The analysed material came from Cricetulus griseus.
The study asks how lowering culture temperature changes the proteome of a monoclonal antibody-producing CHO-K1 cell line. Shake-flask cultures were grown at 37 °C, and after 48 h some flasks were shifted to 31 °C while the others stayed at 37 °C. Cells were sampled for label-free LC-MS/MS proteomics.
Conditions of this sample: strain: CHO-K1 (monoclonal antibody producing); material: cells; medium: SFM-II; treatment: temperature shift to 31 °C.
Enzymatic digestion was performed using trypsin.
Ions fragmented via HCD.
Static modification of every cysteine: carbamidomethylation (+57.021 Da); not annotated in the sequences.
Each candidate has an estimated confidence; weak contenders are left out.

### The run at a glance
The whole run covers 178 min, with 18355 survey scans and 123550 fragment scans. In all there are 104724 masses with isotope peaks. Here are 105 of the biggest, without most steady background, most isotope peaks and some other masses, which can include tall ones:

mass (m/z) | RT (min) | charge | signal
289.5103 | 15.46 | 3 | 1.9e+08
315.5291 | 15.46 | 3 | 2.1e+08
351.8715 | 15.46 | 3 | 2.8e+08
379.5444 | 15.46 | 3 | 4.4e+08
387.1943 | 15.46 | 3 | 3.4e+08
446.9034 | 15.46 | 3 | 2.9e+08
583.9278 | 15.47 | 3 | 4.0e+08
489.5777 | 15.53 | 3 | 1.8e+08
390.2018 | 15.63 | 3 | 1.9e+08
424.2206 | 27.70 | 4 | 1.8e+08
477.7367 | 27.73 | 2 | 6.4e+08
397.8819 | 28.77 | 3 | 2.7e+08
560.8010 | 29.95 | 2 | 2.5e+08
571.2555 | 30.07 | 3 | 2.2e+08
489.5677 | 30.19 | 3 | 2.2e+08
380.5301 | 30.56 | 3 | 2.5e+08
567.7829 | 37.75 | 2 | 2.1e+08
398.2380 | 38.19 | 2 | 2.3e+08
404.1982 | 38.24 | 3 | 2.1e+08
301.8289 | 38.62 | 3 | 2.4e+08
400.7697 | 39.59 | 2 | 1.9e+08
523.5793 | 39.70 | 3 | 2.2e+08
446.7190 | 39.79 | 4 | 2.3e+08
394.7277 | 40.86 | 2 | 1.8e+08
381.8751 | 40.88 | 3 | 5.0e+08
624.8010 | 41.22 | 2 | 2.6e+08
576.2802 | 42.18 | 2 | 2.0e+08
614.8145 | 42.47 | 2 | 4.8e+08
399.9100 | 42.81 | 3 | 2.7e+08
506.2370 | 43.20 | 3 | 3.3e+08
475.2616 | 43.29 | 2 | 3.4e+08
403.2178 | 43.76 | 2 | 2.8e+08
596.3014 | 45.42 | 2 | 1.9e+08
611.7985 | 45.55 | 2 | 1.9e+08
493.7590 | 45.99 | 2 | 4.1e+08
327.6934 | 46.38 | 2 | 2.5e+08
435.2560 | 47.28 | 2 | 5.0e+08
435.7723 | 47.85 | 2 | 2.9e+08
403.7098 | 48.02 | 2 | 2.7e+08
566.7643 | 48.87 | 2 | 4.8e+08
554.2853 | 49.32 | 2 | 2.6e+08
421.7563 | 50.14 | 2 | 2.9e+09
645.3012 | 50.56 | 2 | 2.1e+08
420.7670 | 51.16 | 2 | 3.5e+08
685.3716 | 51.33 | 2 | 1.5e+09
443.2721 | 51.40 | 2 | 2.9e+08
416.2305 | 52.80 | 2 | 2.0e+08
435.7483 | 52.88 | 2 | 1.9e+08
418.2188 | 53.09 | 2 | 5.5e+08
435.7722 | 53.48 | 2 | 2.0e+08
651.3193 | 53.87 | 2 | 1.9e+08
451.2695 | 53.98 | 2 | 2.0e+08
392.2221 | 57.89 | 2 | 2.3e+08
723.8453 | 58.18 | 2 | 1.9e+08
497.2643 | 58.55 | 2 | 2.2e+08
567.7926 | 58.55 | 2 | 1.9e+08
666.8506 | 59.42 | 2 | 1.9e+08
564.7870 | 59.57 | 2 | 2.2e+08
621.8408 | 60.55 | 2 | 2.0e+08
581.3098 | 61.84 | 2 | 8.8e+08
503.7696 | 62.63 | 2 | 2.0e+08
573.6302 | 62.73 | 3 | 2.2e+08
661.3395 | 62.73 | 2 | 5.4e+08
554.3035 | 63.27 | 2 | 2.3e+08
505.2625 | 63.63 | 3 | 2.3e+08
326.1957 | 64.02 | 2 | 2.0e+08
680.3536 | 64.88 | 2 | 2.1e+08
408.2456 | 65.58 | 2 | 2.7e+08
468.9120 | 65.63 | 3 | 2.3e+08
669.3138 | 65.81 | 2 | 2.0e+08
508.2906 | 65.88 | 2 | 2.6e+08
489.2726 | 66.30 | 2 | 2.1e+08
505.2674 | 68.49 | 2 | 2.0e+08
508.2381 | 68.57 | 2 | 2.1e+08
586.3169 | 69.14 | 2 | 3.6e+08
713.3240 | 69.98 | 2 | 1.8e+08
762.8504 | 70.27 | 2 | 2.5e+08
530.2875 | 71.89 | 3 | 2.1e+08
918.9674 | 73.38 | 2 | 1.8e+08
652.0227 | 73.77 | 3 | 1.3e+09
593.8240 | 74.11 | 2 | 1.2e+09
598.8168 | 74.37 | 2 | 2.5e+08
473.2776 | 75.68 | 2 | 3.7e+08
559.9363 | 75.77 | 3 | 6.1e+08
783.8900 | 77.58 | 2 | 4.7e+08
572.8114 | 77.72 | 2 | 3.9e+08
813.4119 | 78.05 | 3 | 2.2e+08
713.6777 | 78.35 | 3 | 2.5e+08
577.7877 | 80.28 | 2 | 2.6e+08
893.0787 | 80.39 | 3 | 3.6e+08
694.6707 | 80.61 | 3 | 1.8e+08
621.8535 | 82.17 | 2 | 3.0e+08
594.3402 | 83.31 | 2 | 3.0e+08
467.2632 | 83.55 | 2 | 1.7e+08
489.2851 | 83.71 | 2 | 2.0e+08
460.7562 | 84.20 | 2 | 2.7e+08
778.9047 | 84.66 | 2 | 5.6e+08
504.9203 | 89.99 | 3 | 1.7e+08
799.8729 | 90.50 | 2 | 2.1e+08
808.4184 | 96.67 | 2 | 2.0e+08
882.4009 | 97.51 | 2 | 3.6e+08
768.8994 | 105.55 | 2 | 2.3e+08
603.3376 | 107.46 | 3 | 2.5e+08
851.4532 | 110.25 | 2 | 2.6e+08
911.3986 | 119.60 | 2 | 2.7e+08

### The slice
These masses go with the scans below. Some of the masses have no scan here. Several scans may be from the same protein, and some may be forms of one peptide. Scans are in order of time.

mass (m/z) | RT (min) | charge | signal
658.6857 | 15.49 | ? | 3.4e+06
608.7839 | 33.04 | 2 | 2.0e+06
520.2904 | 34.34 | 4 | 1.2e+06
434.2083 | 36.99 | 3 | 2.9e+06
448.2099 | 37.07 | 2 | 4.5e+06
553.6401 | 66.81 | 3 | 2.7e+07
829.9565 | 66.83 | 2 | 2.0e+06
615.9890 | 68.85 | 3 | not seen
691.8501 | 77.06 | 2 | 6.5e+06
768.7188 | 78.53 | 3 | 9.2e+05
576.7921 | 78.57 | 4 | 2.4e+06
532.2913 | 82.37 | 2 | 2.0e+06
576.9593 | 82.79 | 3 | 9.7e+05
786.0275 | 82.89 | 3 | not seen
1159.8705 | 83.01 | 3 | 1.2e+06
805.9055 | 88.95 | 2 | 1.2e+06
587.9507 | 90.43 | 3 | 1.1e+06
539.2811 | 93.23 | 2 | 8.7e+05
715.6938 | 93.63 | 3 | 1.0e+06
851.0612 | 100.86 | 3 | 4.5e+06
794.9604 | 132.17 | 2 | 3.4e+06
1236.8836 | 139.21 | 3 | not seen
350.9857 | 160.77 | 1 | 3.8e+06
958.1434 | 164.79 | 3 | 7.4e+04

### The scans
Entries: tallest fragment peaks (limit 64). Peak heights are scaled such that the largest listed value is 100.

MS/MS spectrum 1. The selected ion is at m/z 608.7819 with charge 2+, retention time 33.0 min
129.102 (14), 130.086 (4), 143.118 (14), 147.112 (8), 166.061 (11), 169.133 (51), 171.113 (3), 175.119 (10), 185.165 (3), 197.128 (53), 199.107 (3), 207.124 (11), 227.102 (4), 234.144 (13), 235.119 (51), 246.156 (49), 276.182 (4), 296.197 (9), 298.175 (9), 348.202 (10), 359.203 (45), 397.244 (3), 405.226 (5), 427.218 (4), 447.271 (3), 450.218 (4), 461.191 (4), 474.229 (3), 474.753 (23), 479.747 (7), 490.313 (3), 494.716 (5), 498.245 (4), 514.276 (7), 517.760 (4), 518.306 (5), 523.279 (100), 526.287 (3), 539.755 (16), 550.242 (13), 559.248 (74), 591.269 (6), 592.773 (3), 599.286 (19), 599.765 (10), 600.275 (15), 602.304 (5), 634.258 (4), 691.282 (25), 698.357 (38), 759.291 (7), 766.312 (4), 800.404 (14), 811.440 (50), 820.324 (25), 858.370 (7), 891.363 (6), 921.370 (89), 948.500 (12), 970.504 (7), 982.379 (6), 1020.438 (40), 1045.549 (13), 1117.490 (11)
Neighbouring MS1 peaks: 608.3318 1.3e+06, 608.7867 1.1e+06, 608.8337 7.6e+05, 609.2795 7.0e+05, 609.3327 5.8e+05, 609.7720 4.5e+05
Interpretation: VPVTEGCDPSR
Confidence in the match: secure
From: Filamin, alpha (Flna, A0A8C2LZW1)
Explained peaks:
| m/z | ion |
|---|---|
| 921.37 | y8 |
| 559.25 | y10^2+ |
| 197.13 | b2 |
| 169.13 | a2 |
| 359.20 | y3 |
| 1020.44 | y9 |
| 691.28 | y6 |
| 820.32 | y7 |
| 600.28 | prec-NH3^2+ |
| 550.24 | y10-H2O^2+ |
| 1117.49 | y10 |
| 175.12 | y1 |
| 298.18 | internal PVT |
| 296.20 | b3 |
| 858.37 | b8 |
| 427.22 | internal PVTE |
| 634.26 | y5 |
| 461.19 | y8^2+ |
| 526.29 | b5 |
| 474.23 | y4 |
| 397.24 | b4 |
Another precursor seems to contribute: GIPHLVTHDAR/2 at m/z 608.33, with b2 171.11, y2 246.16, b4 405.23, b5 518.31, y5 599.29, y6 698.36, y7 811.44, y8 948.50, b9 970.50, y9 1045.55

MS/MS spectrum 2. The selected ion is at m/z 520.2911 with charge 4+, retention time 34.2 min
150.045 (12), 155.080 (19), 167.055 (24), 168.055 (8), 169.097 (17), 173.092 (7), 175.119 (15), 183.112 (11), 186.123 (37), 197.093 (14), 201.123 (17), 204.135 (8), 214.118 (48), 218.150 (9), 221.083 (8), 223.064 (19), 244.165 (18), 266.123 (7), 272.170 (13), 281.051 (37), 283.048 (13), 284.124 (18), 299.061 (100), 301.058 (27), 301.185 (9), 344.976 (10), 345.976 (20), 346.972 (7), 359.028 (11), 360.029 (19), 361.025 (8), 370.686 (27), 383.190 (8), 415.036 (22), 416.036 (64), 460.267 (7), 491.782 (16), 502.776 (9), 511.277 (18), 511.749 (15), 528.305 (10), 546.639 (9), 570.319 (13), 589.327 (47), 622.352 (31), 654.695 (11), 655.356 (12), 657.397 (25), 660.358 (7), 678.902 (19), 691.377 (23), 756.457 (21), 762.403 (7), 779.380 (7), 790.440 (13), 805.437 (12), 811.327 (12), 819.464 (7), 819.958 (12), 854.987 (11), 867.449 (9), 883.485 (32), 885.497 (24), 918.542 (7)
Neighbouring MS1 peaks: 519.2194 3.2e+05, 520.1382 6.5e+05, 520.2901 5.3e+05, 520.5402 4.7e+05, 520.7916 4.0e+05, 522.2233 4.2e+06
Interpretation: VNVGAGSHPNKVKVYGPGVAK
Confidence in the match: secure
From: Filamin, alpha (Flna, A0A8C2LZW1)
Explained peaks:
| m/z | ion |
|---|---|
| 214.12 | b2 |
| 589.33 | y18^3+ |
| 186.12 | a2 |
| 883.49 | y18^2+ |
| 622.35 | y19^3+ |
| 691.38 | y7 |
| 678.90 | y13^2+ |
| 511.28 | y6-NH3 |
| 201.12 | y2-NH3 |
| 197.09 | b2-NH3 |
| 570.32 | y17^3+ |
| 790.44 | y8 |
| 819.96 | y16^2+ 13C |
| 854.99 | y17^2+ |
| 528.31 | y6 |
| 218.15 | y2 |
| 546.64 | y16^3+ |
| 660.36 | y20^3+ |
| 918.54 | y9 |
| 819.46 | y16^2+ |

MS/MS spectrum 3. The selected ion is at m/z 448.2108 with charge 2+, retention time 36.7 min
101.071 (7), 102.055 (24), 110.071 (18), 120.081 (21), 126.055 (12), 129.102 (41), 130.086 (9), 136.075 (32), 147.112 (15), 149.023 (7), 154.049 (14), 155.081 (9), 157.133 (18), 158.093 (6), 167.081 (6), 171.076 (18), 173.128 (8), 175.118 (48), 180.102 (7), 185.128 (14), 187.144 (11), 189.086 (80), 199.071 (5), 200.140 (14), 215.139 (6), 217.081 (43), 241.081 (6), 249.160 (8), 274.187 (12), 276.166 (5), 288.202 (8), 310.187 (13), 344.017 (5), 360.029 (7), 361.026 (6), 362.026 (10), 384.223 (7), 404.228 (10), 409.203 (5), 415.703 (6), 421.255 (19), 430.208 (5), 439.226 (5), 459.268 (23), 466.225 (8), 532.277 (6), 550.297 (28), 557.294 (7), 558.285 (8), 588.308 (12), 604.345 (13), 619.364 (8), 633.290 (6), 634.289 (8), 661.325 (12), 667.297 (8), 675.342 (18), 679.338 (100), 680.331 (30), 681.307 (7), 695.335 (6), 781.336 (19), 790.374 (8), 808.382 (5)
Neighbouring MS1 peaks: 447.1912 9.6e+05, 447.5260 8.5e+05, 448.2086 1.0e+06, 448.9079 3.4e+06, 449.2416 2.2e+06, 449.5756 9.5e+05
Interpretation: SEEEFVR
Confidence in the match: secure
From: Lysine--tRNA ligase (KARS1, P37879)
Explained peaks:
| m/z | ion |
|---|---|
| 679.34 | y5 |
| 189.09 | a2 |
| 175.12 | y1 |
| 217.08 | b2 |
| 550.30 | y4 |
| 102.06 | imm E |
| 120.08 | imm F |
| 421.26 | y3 |
| 661.33 | y5-H2O |
| 274.19 | y2 |
| 404.23 | y3-NH3 |
| 790.37 | y6-H2O |
| 158.09 | y1-NH3 |
| 808.38 | y6 |
| 199.07 | b2-H2O |
Another precursor seems to contribute: IKGEELSEANVR/3 at m/z 448.91, with y4 459.27, b5 557.29, y5 588.31, y6 675.34

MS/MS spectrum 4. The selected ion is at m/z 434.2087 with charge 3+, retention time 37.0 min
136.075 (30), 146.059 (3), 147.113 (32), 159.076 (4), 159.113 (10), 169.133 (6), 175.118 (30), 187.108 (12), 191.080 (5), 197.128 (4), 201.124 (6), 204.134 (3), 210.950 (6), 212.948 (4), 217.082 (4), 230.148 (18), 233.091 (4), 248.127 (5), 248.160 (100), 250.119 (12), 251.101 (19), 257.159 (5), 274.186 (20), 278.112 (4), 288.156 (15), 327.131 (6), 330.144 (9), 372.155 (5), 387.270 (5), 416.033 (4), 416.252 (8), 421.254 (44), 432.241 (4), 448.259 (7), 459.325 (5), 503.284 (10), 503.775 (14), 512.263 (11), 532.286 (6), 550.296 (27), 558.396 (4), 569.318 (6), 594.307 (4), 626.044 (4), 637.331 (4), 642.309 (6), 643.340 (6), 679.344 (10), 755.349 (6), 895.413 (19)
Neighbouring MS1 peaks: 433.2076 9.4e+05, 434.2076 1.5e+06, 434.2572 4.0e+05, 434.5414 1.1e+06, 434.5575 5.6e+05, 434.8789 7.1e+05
Relative to scan 3, this peptide measures about 405.20 Da heavier. Shared peaks include that scan's y1, y2, y3, y4 and y5.
Interpretation: NYKSEEEFVR
Confidence in the match: secure
From: Lysine--tRNA ligase (KARS1, P37879)
Explained peaks:
| m/z | ion |
|---|---|
| 421.25 | y3 |
| 136.08 | imm Y |
| 175.12 | y1 |
| 550.30 | y4 |
| 274.19 | y2 |
| 895.41 | y7 |
| 250.12 | a2 |
| 512.26 | y8^2+ |
| 679.34 | y5 |
| 532.29 | y4-H2O |
| 257.16 | y2-NH3 |
| 278.11 | b2 |

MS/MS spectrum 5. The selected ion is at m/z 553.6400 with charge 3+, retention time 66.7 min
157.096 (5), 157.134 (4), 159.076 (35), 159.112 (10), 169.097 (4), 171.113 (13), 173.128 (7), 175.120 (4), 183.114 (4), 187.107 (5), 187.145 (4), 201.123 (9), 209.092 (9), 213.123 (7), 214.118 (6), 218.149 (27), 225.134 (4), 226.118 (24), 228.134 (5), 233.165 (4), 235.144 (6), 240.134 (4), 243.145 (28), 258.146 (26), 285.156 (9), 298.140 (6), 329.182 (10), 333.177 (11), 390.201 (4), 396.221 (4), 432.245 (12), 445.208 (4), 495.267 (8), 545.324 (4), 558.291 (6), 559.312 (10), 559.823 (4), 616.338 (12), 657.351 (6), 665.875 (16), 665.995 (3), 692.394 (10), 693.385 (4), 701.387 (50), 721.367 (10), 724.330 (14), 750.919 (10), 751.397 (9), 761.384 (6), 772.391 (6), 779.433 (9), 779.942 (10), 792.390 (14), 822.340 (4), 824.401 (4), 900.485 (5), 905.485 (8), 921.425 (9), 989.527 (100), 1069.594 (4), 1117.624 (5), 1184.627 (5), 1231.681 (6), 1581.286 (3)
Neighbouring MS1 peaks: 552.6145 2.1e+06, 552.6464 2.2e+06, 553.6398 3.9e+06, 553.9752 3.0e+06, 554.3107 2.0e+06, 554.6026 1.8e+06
Interpretation: TGVAVNKPAEFIVDAK
Confidence in the match: secure
From: Filamin, alpha (Flna, A0A8C2LZW1)
Explained peaks:
| m/z | ion |
|---|---|
| 989.53 | y9 |
| 701.39 | y13^2+ |
| 159.08 | b2 |
| 243.15 | internal NK |
| 218.15 | y2 |
| 258.15 | b3 |
| 665.88 | y12^2+ |
| 171.11 | internal VA |
| 432.25 | y4 |
| 616.34 | y11^2+ |
| 333.18 | y3 |
| 329.18 | b4 |
| 750.92 | y14^2+ |
| 779.94 | y15^2+ 13C |
| 559.31 | y10^2+ |
| 692.39 | y6 |
| 779.43 | y15^2+ |
| 201.12 | y2-NH3 |
| 285.16 | internal AVN |
| 495.27 | y9^2+ |
| 298.14 | internal PAE |
| 657.35 | y12-NH3^2+ |
| 214.12 | internal VN |
| 558.29 | internal PAEFI |
| 1231.68 | y11 |
| 157.10 | internal GV |
| 228.13 | internal GVA |
| 1117.62 | y10 |
| 240.13 | b3-H2O |
| 545.32 | y5 |
| 445.21 | internal PAEF |
| 169.10 | internal PA |
| 390.20 | internal EFI |

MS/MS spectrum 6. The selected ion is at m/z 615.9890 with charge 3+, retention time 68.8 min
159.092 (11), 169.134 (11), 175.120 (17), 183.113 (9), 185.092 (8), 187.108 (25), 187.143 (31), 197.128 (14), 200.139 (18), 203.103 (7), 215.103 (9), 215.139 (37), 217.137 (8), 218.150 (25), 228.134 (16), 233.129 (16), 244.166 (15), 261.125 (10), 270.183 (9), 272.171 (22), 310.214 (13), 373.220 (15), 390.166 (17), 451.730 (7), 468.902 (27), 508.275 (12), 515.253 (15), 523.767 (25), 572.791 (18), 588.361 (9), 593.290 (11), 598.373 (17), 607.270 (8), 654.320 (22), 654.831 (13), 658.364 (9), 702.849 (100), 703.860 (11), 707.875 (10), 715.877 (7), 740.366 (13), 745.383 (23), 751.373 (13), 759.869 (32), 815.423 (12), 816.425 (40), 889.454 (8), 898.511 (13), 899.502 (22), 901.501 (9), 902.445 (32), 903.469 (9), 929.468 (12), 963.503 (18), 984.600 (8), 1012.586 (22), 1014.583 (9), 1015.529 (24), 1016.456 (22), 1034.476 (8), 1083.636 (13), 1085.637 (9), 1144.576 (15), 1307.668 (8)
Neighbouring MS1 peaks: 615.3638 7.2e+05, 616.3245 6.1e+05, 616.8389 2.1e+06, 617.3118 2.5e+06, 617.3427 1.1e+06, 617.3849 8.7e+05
Interpretation: LTINPYEISGCPKPTR
Confidence in the match: secure
From: Proteasome activator complex subunit 4 (Psme4, A0A9J7F085)
Explained peaks:
| m/z | ion |
|---|---|
| 702.85 | y12^2+ |
| 816.43 | y14^2+ |
| 215.14 | b2 |
| 759.87 | y13^2+ |
| 902.45 | y8 |
| 187.14 | a2 |
| 1015.53 | y9 |
| 654.32 | y11^2+ |
| 200.14 | internal IN-CO |
| 572.79 | y10^2+ |
| 390.17 | internal PYE |
| 598.37 | y5 |
| 175.12 | y1 |
| 228.13 | internal IN |
| 233.13 | internal PY-CO |
| 1144.58 | y10 |
| 373.22 | y3 |
| 197.13 | b2-H2O |
| 751.37 | y13-NH3^2+ |
| 310.21 | b3-H2O |
| 508.28 | y9^2+ |
| 815.42 | y7 |
| 261.13 | internal PY |
| 451.73 | y8^2+ |

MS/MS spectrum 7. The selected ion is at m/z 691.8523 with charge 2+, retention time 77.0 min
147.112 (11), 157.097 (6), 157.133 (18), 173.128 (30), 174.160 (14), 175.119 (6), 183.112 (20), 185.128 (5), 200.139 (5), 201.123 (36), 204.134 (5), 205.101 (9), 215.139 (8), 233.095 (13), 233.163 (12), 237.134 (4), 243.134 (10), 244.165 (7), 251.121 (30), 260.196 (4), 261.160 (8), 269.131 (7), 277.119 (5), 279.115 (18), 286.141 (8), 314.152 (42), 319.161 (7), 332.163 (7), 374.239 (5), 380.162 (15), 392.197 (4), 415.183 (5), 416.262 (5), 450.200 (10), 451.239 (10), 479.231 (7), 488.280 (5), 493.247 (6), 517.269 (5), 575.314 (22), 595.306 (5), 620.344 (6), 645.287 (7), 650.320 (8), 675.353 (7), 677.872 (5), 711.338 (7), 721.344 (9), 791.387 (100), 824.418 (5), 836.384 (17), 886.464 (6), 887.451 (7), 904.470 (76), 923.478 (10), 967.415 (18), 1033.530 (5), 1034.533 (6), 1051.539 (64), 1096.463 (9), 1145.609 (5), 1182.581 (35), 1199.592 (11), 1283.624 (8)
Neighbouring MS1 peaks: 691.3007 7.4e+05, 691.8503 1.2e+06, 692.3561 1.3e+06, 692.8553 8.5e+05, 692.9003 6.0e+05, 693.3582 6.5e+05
Interpretation: VTMFLTDSNNIK
Confidence in the match: secure
From: Lysine--tRNA ligase (KARS1, P37879)
Explained peaks:
| m/z | ion |
|---|---|
| 791.39 | y7 |
| 904.47 | y8 |
| 1051.54 | y9 |
| 314.15 | b3-H2O |
| 201.12 | b2 |
| 1182.58 | y10 |
| 251.12 | internal MF-CO |
| 173.13 | a2 |
| 575.31 | y5 |
| 183.11 | b2-H2O |
| 279.12 | internal MF |
| 380.16 | internal TMF |
| 233.10 | internal TM |
| 233.16 | internal FL-CO |
| 147.11 | y1 |
| 451.24 | a4 |
| 205.10 | internal TM-CO |
| 261.16 | internal FL |
| 1283.62 | y11 |
| 215.14 | internal LT |
| 479.23 | b4 |
| 887.45 | y8-NH3 |
| 675.35 | b6-H2O |
| 332.16 | b3 |
| 886.46 | y8-H2O |
| 493.25 | internal TMFL |
| 1034.53 | y9-H2O 13C |
| 374.24 | y3 |
| 1033.53 | y9-H2O |
| 488.28 | y4 |
| 517.27 | y9-H2O^2+ |
| 260.20 | y2 |
| 392.20 | internal MFL |

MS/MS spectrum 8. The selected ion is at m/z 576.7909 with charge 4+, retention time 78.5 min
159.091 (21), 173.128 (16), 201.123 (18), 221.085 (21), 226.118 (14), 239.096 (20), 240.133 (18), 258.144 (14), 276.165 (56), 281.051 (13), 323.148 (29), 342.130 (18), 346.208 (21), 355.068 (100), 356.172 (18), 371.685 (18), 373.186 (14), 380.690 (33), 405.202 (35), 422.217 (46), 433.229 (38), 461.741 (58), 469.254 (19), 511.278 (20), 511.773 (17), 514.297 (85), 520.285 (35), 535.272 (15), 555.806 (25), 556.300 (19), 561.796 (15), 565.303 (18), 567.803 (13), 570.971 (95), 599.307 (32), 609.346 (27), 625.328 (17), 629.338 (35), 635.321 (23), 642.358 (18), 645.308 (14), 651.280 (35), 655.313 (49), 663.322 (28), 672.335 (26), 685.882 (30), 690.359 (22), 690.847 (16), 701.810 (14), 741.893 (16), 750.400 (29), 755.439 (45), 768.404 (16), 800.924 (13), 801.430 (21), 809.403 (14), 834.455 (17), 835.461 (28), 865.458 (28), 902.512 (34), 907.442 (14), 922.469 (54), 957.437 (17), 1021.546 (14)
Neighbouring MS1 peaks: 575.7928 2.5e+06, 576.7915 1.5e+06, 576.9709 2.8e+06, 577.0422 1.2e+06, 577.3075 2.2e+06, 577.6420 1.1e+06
Interpretation: GQHVPGSPFQFTVGPLGEGGAHK
Confidence in the match: secure
From: Filamin, alpha (Flna, A0A8C2LZW1)
Explained peaks:
| m/z | ion |
|---|---|
| 461.74 | y10^2+ |
| 922.47 | y10 |
| 655.31 | y7 |
| 422.22 | b4 |
| 433.23 | y9^2+ |
| 380.69 | b8^2+ |
| 323.15 | b3 |
| 750.40 | y8-H2O |
| 865.46 | y9 |
| 663.32 | b7 |
| 635.32 | y13^2+ |
| 690.36 | y14-H2O^2+ |
| 511.28 | y11^2+ |
| 469.25 | y5 |
| 371.69 | b8-H2O^2+ |
| 240.13 | internal TVG-H2O |
| 690.85 | y14-NH3^2+ |
| 768.40 | y8 |
| 561.80 | y12^2+ |
| 1021.55 | y11 |
| 373.19 | internal PFQ |
| 645.31 | b7-H2O |
| 907.44 | b9 |
| 258.14 | internal TVG |
Another precursor seems to contribute: QTELFAHFIQPAAQK/3 at m/z 576.97, with y3 346.21, y5 514.30, y6 642.36, y7 755.44, y8 902.51

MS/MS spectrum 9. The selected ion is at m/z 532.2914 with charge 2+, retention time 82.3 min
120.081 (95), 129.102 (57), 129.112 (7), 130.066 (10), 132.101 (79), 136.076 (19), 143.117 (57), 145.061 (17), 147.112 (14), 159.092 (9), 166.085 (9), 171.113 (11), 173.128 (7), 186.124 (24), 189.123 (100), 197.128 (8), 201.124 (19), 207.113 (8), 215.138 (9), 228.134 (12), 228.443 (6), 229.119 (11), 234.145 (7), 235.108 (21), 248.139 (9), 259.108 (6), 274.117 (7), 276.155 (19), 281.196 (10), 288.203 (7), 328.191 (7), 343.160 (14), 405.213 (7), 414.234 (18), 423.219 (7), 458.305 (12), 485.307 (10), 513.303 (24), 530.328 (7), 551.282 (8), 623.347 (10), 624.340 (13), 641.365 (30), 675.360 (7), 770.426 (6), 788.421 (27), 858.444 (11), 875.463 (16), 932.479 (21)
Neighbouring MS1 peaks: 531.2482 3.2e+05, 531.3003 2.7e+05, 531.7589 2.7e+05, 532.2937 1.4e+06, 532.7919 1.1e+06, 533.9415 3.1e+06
Interpretation: GKLDVQFSGL
Confidence in the match: secure
From: Filamin, alpha (Flna, A0A8C2LZW1)
Explained peaks:
| m/z | ion |
|---|---|
| 189.12 | y2 |
| 120.08 | imm F |
| 132.10 | y1 |
| 641.37 | b6 |
| 788.42 | b7 |
| 513.30 | b5 |
| 186.12 | b2 |
| 932.48 | b9 |
| 235.11 | internal FS |
| 276.16 | y3 |
| 201.12 | internal LD-CO |
| 414.23 | b4 |
| 145.06 | internal SG |
| 875.46 | b8 |
| 343.16 | internal DVQ |
| 624.34 | b6-NH3 |
| 228.13 | internal VQ |
| 229.12 | internal LD |
| 171.11 | y2-H2O |
| 858.44 | b8-NH3 |
| 281.20 | b3-H2O |
| 485.31 | a5 |
| 623.35 | b6-H2O |
| 207.11 | internal FS-CO |
| 551.28 | y5 |
| 423.22 | y4 |
| 405.21 | y4-H2O |
| 770.43 | b7-H2O |

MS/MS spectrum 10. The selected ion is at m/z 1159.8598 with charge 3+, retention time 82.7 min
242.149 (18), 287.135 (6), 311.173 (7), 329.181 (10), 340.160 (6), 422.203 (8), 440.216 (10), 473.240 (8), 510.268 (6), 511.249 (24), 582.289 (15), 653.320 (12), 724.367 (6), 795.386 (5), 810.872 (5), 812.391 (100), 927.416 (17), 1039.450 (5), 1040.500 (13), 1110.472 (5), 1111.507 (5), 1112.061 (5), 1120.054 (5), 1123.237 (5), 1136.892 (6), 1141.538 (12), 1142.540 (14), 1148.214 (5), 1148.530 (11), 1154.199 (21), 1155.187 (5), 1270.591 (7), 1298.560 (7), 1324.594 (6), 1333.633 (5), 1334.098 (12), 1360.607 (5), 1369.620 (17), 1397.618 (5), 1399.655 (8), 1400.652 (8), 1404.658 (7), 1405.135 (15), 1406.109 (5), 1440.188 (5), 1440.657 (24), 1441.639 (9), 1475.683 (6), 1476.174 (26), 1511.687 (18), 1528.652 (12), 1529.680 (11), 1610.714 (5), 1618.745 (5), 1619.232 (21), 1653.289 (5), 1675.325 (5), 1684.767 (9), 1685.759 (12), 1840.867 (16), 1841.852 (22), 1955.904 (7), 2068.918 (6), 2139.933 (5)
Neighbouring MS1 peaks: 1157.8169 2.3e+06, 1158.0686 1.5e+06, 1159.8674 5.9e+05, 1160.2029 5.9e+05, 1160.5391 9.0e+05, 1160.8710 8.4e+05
Interpretation: QLSQAAAAAATNHTADN[Deamidated]GVGVEEETLDPNQYYK
Confidence in the match: favoured
Alternative assignments: QLSQAAAAAATN[Deamidated]HTADNGVGVEEETLDPNQYYK (outside chance)
Localization is not certain.
From: Lysine--tRNA ligase (KARS1, P37879), if the peptide is right
Explained peaks under the best match:
| m/z | ion |
|---|---|
| 812.39 | y6 |
| 511.25 | b5-NH3 |
| 1154.20 | prec-NH3^3+ |
| 242.15 | b2 |
| 927.42 | y7 |
| 1840.87 | y16 |
| 582.29 | b6-NH3 |
| 1142.54 | y9 13C |
| 1040.50 | y8 |
| 1141.54 | y9 |
| 653.32 | b7-NH3 |
| 1685.76 | y14 13C |
| 1528.65 | y12 |
| 440.22 | b4-NH3 |
| 329.18 | b3 |
| 1684.77 | y14 |
| 1400.65 | y11 13C |
| 1399.66 | y11 |
| 473.24 | y3 |
| 1955.90 | y17 |
| 311.17 | b3-H2O |
| 1270.59 | y10 |
| 1404.66 | y26^2+ |
| 724.37 | b8-NH3 |
| 1475.68 | y28^2+ |
| 340.16 | internal PNQ |
| 510.27 | b5-H2O |
| 287.14 | internal SQA |
| 1324.59 | b27-H2O^2+ |
| 1610.71 | y13-NH3 |
| 795.39 | b9-NH3 |
| 810.87 | b17-NH3^2+ |
| 1360.61 | y25-NH3^2+ |
| 1618.75 | y31^2+ |
| 1333.63 | b27^2+ |

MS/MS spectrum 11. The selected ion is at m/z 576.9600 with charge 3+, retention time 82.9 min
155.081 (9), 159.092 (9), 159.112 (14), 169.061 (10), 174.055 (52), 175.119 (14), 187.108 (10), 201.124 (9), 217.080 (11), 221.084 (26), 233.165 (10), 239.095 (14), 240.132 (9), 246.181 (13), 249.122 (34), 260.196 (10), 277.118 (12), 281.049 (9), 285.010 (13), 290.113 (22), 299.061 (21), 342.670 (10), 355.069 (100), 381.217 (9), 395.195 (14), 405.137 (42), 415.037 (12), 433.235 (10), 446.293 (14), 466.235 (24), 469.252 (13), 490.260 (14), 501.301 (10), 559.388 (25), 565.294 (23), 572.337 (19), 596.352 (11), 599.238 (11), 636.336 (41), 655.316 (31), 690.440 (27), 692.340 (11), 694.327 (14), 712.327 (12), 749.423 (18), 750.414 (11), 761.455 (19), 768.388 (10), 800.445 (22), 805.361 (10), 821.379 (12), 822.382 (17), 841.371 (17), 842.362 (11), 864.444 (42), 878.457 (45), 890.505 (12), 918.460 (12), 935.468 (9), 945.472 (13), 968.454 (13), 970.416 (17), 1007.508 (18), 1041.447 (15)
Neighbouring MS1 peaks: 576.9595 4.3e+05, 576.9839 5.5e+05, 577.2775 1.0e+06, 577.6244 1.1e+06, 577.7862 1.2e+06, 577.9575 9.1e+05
Against scan 8, this peptide measures about 575.28 Da lighter. Recurring here: scan 8's y5, y7, y8 and y9^2+.
Interpretation: SPFQFTVGPLGEGGAHK
Confidence in the match: uncertain
From: Filamin, alpha (Flna, A0A8C2LZW1), if the peptide is right
Explained peaks:
| m/z | ion |
|---|---|
| 655.32 | y7 |
| 469.25 | y5 |
| 433.24 | y9^2+ |
| 768.39 | y8 |

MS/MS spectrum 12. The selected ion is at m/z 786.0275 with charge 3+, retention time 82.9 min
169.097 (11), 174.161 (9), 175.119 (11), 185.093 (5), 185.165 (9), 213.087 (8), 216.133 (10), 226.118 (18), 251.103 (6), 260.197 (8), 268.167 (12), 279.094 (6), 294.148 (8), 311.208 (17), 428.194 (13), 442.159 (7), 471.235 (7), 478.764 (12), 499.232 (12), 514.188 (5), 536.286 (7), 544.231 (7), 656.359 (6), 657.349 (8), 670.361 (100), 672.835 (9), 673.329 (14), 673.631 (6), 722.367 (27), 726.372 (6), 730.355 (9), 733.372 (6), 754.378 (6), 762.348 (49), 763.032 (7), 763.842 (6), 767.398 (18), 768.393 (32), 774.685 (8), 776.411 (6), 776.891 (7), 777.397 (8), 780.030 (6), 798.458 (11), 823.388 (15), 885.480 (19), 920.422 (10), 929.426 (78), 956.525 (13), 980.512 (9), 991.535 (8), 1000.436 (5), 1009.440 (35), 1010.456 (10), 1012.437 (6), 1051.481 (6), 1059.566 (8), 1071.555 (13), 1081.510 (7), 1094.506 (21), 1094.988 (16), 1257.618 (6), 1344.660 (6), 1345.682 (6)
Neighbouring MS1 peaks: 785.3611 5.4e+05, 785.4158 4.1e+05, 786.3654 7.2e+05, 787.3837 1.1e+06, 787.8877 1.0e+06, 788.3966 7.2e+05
Interpretation: APGLCPDWDSWDASKPVNNAR
Confidence in the match: secure
From: Filamin, alpha (Flna, A0A8C2LZW1)
Explained peaks:
| m/z | ion |
|---|---|
| 670.36 | y6 |
| 929.43 | y16^2+ |
| 762.35 | y20^3+ |
| 1009.44 | y17^2+ |
| 1094.51 | y19^2+ |
| 885.48 | y8 |
| 226.12 | b3 |
| 823.39 | y14^2+ |
| 1071.56 | y10 |
| 956.53 | y9 |
| 428.19 | internal PGLC |
| 478.76 | y9^2+ |
| 268.17 | internal PGL |
| 499.23 | b5 |
| 798.46 | y7 |
| 175.12 | y1 |
| 169.10 | b2 |
| 216.13 | internal SK |
| 920.42 | y16-H2O^2+ |
| 672.84 | y12^2+ |
| 730.36 | y13^2+ |
| 213.09 | internal PD |
| 536.29 | y10^2+ |
| 471.24 | a5 |
| 1344.66 | y12 |
| 1257.62 | y11 |
| 780.03 | prec-H2O^3+ |
| 185.09 | internal PD-CO |
| 514.19 | internal PDWD |
| 1000.44 | y17-H2O^2+ |

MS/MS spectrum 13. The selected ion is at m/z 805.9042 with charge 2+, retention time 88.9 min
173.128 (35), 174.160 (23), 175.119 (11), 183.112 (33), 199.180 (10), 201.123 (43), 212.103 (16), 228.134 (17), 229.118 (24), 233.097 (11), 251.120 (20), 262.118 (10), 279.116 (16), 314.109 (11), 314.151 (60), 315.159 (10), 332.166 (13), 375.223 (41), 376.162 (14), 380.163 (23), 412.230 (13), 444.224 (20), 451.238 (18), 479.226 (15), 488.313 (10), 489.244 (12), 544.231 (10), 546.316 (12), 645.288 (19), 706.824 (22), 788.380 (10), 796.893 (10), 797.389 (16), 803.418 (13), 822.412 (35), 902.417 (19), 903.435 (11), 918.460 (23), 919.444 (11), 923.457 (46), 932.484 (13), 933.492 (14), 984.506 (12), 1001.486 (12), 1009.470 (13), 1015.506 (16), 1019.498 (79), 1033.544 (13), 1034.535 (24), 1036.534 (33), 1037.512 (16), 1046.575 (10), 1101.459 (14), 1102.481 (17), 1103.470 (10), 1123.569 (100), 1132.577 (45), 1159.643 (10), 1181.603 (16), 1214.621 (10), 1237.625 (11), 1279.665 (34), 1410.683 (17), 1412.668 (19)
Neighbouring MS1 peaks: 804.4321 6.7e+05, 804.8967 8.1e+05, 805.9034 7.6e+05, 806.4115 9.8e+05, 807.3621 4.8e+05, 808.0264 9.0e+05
Compared with scan 7, this peptide measures about 228.10 Da heavier. The peaks in common include that scan's b2, b3 and b4. Moved by the same mass: that scan's y1 to 375.22 (y3 here), y5 to 803.42 (y7 here), y7 to 1019.50 (y9 here), y8 to 1132.58 (y10 here), y9 to 1279.67 (y11 here).
Interpretation: VTMFLTDSNNIKEV
Confidence in the match: secure
From: Lysine--tRNA ligase (KARS1, P37879)
Explained peaks:
| m/z | ion |
|---|---|
| 1019.50 | y9 |
| 314.15 | b3-H2O |
| 1132.58 | y10 |
| 201.12 | b2 |
| 375.22 | y3 |
| 173.13 | a2 |
| 1279.67 | y11 |
| 183.11 | b2-H2O |
| 229.12 | y2-H2O |
| 918.46 | y8 |
| 380.16 | internal TMF |
| 451.24 | a4 |
| 1410.68 | y12 |
| 797.39 | prec-NH3^2+ |
| 479.23 | b4 |
| 332.17 | b3 |
| 803.42 | y7 |
| 1009.47 | b9 |
| 1001.49 | y9-H2O |
| 796.89 | prec-H2O^2+ |
| 488.31 | y4 |

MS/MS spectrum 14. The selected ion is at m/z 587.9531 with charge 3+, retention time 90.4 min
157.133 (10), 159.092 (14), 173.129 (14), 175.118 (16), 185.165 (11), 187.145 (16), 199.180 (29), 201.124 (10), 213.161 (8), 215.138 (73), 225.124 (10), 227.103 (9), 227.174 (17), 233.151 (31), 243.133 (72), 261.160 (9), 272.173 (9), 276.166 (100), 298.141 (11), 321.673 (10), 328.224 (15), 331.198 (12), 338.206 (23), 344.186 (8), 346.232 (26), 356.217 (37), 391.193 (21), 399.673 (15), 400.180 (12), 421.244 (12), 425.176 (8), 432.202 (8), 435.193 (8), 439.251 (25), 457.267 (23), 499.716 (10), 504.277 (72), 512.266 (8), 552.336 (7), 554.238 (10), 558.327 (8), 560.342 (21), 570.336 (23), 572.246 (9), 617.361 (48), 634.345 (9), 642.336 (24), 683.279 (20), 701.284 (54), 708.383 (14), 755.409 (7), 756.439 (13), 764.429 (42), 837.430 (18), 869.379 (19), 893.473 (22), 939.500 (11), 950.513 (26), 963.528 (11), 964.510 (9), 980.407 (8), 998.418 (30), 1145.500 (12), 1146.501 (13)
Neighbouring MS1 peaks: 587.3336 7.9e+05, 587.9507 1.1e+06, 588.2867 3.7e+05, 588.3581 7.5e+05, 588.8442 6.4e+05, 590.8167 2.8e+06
Interpretation: EGHTFEPAEFIIDTR
Confidence in the match: secure
From: Filamin, alpha (Flna, A0A8C2LZW1)
Explained peaks:
| m/z | ion |
|---|---|
| 276.17 | y2 |
| 504.28 | y4 |
| 701.28 | b6 |
| 617.36 | y5 |
| 764.43 | y6 |
| 998.42 | b9 |
| 199.18 | internal II-CO |
| 893.47 | y7 |
| 391.19 | y3 |
| 683.28 | b6-H2O |
| 869.38 | b8 |
| 227.17 | internal II |
| 175.12 | y1 |
| 399.67 | b7^2+ |
| 1146.50 | b10 13C |
| 1145.50 | b10 |
| 298.14 | internal EPA |
| 499.72 | b9^2+ |
| 554.24 | b5-H2O |
| 261.16 | internal FI |
| 572.25 | b5 |
| 964.51 | y8 |
| 227.10 | internal EP |
| 980.41 | b9-H2O |
| 435.19 | b8^2+ |
| 425.18 | b4 |

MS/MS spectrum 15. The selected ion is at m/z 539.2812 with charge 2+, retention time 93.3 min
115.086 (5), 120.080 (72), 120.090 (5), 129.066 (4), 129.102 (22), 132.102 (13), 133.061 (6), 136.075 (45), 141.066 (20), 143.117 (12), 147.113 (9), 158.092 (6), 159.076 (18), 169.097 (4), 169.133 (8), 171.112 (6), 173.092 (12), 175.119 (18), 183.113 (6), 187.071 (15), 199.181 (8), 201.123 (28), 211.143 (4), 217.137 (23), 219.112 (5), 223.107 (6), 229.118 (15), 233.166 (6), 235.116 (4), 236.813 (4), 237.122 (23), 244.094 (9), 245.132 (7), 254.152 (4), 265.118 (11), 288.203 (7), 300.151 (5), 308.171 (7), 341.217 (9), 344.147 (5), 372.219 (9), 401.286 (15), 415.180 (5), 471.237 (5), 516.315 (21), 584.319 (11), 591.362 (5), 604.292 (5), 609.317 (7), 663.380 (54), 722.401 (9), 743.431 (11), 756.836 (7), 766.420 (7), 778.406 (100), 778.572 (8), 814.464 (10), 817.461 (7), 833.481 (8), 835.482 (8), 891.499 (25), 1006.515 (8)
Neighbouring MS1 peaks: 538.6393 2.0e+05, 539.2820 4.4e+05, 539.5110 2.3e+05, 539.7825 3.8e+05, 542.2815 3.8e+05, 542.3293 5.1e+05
Interpretation: ADIDFDIIR
Confidence in the match: secure
From: Filamin, alpha (Flna, A0A8C2LZW1)
Explained peaks:
| m/z | ion |
|---|---|
| 778.41 | y6 |
| 120.08 | imm F |
| 663.38 | y5 |
| 201.12 | internal DI-CO |
| 891.50 | y7 |
| 516.32 | y4 |
| 175.12 | y1 |
| 159.08 | a2 |
| 187.07 | b2 |
| 229.12 | internal DI |
| 401.29 | y3 |
| 1006.52 | y8 |
| 288.20 | y2 |
| 158.09 | y1-NH3 |
| 415.18 | b4 |
| 300.15 | b3 |

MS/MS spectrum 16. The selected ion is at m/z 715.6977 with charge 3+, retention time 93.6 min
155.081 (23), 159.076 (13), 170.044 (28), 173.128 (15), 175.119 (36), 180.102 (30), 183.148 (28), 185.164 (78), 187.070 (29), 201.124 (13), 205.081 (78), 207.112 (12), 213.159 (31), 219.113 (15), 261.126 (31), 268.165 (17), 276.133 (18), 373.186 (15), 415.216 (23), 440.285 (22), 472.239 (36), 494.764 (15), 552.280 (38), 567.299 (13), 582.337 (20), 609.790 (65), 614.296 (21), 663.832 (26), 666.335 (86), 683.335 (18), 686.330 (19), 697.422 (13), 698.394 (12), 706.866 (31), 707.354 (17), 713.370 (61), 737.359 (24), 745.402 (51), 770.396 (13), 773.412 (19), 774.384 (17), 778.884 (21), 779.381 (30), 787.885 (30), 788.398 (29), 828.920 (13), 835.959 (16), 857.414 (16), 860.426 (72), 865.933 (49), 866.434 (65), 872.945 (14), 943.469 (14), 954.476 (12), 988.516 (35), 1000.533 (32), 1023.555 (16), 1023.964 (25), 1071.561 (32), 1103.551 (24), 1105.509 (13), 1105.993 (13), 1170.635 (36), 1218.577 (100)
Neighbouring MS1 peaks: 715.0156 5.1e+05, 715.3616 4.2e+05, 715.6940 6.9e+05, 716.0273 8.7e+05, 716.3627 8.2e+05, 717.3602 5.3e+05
Interpretation: YKGQHVPGSPFQFTVGPLGE
Confidence in the match: probable
From: Filamin, alpha (Flna, A0A8C2LZW1)
Explained peaks:
| m/z | ion |
|---|---|
| 205.08 | y2 |
| 866.43 | b16^2+ 13C |
| 713.37 | b6 |
| 865.93 | b16^2+ |
| 472.24 | y5 |
| 779.38 | b14-NH3^2+ |
| 787.89 | b14^2+ |
| 187.07 | y2-H2O |
| 663.83 | b12^2+ |
| 737.36 | b13^2+ |
| 415.22 | y4 |
| 778.88 | b14-H2O^2+ |
| 614.30 | b5 |
| 268.17 | internal GPL |
| 857.41 | b16-NH3^2+ |
| 373.19 | internal PFQ |
| 954.48 | b9 |

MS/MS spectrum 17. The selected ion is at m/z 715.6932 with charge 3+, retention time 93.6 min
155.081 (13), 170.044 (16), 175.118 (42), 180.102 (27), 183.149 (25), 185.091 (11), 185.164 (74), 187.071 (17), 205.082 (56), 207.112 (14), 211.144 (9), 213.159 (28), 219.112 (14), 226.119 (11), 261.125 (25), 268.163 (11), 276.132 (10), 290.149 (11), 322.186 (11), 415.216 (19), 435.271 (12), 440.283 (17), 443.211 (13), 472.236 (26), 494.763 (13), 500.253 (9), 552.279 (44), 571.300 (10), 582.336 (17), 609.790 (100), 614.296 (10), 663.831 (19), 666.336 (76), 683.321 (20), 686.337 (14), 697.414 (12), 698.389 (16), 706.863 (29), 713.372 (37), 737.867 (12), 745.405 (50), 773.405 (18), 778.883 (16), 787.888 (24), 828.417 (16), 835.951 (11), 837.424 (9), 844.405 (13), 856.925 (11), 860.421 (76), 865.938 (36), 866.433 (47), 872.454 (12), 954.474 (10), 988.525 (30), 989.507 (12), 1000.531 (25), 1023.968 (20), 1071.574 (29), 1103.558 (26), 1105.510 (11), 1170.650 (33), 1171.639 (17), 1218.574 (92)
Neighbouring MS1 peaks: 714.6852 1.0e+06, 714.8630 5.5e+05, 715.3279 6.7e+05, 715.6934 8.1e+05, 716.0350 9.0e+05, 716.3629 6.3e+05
Same precursor as scan 16 and at about the same time. Recurring here: scan 16's b6, b9, b12^2+, b14^2+, b16^2+, y2, y4 and y5.
Interpretation: YKGQHVPGSPFQFTVGPLGE
Confidence in the match: probable
From: Filamin, alpha (Flna, A0A8C2LZW1)
Explained peaks:
| m/z | ion |
|---|---|
| 205.08 | y2 |
| 866.43 | b16^2+ 13C |
| 713.37 | b6 |
| 865.94 | b16^2+ |
| 472.24 | y5 |
| 787.89 | b14^2+ |
| 415.22 | y4 |
| 663.83 | b12^2+ |
| 187.07 | y2-H2O |
| 778.88 | b14-H2O^2+ |
| 828.42 | b15-H2O^2+ |
| 856.93 | b16-H2O^2+ |
| 614.30 | b5 |
| 571.30 | y6 |
| 954.47 | b9 |
| 837.42 | b15^2+ |

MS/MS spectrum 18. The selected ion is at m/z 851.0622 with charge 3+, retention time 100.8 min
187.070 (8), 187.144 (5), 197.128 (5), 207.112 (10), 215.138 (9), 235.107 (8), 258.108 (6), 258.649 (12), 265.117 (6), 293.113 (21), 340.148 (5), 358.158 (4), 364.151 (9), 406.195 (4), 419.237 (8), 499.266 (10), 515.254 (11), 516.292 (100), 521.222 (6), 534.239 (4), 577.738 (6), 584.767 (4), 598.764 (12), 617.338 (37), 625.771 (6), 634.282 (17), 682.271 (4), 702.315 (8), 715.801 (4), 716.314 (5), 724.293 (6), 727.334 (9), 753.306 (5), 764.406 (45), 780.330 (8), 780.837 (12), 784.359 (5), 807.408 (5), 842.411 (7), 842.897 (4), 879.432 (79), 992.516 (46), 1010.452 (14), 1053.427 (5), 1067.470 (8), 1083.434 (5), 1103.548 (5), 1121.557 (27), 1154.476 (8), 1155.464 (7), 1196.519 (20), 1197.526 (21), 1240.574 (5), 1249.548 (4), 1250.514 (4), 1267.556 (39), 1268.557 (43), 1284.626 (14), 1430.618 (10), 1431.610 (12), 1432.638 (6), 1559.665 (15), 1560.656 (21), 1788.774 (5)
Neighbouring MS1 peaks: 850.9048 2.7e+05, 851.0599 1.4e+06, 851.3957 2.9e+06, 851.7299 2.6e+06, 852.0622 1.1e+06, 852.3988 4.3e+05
Interpretation: ITYHPDGPEGEAYEIDFTPPFR
Confidence in the match: secure
From: Lysine--tRNA ligase (KARS1, P37879)
Explained peaks:
| m/z | ion |
|---|---|
| 516.29 | y4 |
| 879.43 | y7 |
| 992.52 | y8 |
| 764.41 | y6 |
| 1268.56 | b12 13C |
| 1267.56 | b12 |
| 617.34 | y5 |
| 1121.56 | y9 |
| 1197.53 | b11 13C |
| 293.11 | internal YE |
| 1560.66 | b14 13C |
| 1196.52 | b11 |
| 634.28 | b12^2+ |
| 1559.67 | b14 |
| 1010.45 | b9 |
| 1284.63 | y10 |
| 598.76 | b11^2+ |
| 1431.61 | b13 13C |
| 258.65 | y4^2+ |
| 780.84 | b14^2+ 13C |
| 515.25 | b4 |
| 499.27 | y4-NH3 |
| 207.11 | internal AY-CO |
| 1430.62 | b13 |
| 364.15 | internal EAY |
| 727.33 | b6 |
| 215.14 | b2 |
| 1067.47 | b10 |
| 235.11 | internal AY |
| 419.24 | y3 |
| 780.33 | b14^2+ |
| 187.07 | internal EG |
| 265.12 | internal TY |
| 258.11 | internal GEA |
| 521.22 | internal YEID |
| 1103.55 | y9-H2O |
| 784.36 | b7 |
| 187.14 | a2 |
| 340.15 | internal EID-H2O |
| 197.13 | b2-H2O |
| 358.16 | internal EID |
| 534.24 | b10^2+ |
| 406.20 | internal YEI |
| 1249.55 | b12-H2O |

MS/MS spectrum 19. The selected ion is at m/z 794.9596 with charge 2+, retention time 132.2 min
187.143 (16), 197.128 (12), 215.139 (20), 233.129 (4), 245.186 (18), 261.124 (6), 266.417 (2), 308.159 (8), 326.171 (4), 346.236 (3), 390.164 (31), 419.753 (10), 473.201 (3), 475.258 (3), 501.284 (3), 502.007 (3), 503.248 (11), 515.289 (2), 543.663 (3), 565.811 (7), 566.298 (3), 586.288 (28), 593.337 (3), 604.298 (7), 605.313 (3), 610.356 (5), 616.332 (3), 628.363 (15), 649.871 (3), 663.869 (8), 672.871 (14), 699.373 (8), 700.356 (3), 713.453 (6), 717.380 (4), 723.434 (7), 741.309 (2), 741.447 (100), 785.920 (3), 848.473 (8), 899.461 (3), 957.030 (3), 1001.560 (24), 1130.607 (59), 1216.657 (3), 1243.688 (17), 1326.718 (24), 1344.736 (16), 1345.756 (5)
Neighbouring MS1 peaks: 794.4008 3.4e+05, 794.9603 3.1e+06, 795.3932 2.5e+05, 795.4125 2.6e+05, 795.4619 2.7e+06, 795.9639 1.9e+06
Interpretation: KGELSIIPYEITLL
Confidence in the match: secure
From: Lysine--tRNA ligase (KARS1, P37879)
Explained peaks:
| m/z | ion |
|---|---|
| 741.45 | b7 |
| 1130.61 | b10 |
| 390.16 | internal PYE |
| 1326.72 | b12-H2O |
| 1001.56 | b9 |
| 215.14 | internal IT |
| 245.19 | y2 |
| 1243.69 | b11 |
| 1344.74 | b12 |
| 187.14 | internal IT-CO |
| 628.36 | b6 |
| 672.87 | b12^2+ |
| 197.13 | internal IT-H2O |
| 503.25 | internal IPYE |
| 419.75 | b8^2+ |
| 663.87 | b12-H2O^2+ |
| 848.47 | y7 |
| 565.81 | b10^2+ |
| 723.43 | b7-H2O |
| 604.30 | internal PYEIT |
| 261.12 | internal PY |
| 713.45 | a7 |
| 610.36 | b6-H2O |
| 717.38 | internal PYEITL |
| 233.13 | internal PY-CO |
| 346.24 | y3 |
| 501.28 | b9^2+ |

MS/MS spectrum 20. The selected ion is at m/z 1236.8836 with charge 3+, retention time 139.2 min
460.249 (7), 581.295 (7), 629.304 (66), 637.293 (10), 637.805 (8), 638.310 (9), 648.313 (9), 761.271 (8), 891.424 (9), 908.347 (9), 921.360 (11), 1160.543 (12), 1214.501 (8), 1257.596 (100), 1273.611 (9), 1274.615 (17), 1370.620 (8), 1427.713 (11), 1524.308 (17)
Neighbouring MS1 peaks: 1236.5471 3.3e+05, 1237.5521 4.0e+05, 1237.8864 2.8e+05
Interpretation: AAGDDEAM[Oxidation]FIDENFCTALEYGLPPTAGWGMGIDR with an M+2 precursor
Confidence in the match: uncertain
From: Lysine--tRNA ligase (KARS1, P37879), if the peptide is right
Explained peaks:
| m/z | ion |
|---|---|
| 1257.60 | y12 |
| 629.30 | y12^2+ |
| 1160.54 | y11 |
| 1427.71 | y14 |
| 891.42 | y8 |
| 648.31 | y6 |
| 460.25 | y4 |

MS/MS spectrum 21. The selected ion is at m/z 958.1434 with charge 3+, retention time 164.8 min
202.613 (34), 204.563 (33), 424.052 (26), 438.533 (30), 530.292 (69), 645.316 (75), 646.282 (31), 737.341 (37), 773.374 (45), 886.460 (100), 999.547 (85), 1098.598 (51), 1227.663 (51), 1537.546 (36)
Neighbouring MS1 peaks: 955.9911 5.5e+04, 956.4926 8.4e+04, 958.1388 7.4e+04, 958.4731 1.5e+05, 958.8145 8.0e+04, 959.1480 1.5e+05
Interpretation: TTYFEIFTAGAGTGEVEVIIQDPTGQK
Confidence in the match: probable
From: Filamin, alpha (Flna, A0A8C2LZW1)
Explained peaks:
| m/z | ion |
|---|---|
| 886.46 | y8 |
| 999.55 | y9 |
| 645.32 | y6 |
| 530.29 | y5 |
| 1098.60 | y10 |
| 1227.66 | y11 |
| 773.37 | y7 |
| 737.34 | b6-H2O |

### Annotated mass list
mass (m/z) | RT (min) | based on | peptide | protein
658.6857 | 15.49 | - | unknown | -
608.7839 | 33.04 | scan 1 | VPVTEGCDPSR | Flna
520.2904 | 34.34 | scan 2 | VNVGAGSHPNKVKVYGPGVAK | Flna
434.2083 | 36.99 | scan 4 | NYKSEEEFVR | KARS1
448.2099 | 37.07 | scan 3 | SEEEFVR | KARS1
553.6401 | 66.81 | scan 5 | TGVAVNKPAEFIVDAK | Flna
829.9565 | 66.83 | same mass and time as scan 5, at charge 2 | TGVAVNKPAEFIVDAK | Flna
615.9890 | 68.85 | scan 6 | LTINPYEISGCPKPTR | Psme4
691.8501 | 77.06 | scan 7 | VTMFLTDSNNIK | KARS1
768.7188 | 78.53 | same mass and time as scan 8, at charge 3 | GQHVPGSPFQFTVGPLGEGGAHK | Flna
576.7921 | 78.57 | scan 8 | GQHVPGSPFQFTVGPLGEGGAHK | Flna
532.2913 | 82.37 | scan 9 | GKLDVQFSGL | Flna
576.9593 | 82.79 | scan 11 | SPFQFTVGPLGEGGAHK (uncertain) | Flna, if the peptide is right
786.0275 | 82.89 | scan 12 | APGLCPDWDSWDASKPVNNAR | Flna
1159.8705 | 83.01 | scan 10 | QLSQAAAAAATNHTADN[Deamidated]GVGVEEETLDPNQYYK (uncertain) | KARS1, if the peptide is right
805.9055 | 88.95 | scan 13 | VTMFLTDSNNIKEV | KARS1
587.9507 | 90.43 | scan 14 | EGHTFEPAEFIIDTR | Flna
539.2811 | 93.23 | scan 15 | ADIDFDIIR | Flna
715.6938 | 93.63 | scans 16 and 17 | YKGQHVPGSPFQFTVGPLGE | Flna
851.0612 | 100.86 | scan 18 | ITYHPDGPEGEAYEIDFTPPFR | KARS1
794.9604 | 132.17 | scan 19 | KGELSIIPYEITLL | KARS1
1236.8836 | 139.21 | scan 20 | AAGDDEAM[Oxidation]FIDENFCTALEYGLPPTAGWGMGIDR with an M+2 precursor (uncertain) | KARS1, if the peptide is right
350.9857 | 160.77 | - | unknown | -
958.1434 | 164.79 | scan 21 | TTYFEIFTAGAGTGEVEVIIQDPTGQK | Flna

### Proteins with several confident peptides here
- Scans 1, 2, 5, 8, 9, 12, 14, 15, 16, 17 and 21: 10 peptides of Filamin, alpha (Flna, A0A8C2LZW1). These scans cover residues 206-226, 401-427, 685-700, 761-781, 820-828, 905-914, 1347-1357, 2059-2073 and 2216-2240 of its 2647 residues. Scan 11 may belong here too.
- Scans 3, 4, 7, 13, 18 and 19: 6 peptides of Lysine--tRNA ligase (KARS1, P37879). These scans cover residues 162-171, 193-206, 371-392 and 554-567 of its 597 residues. Scans 10 and 20 may belong here too.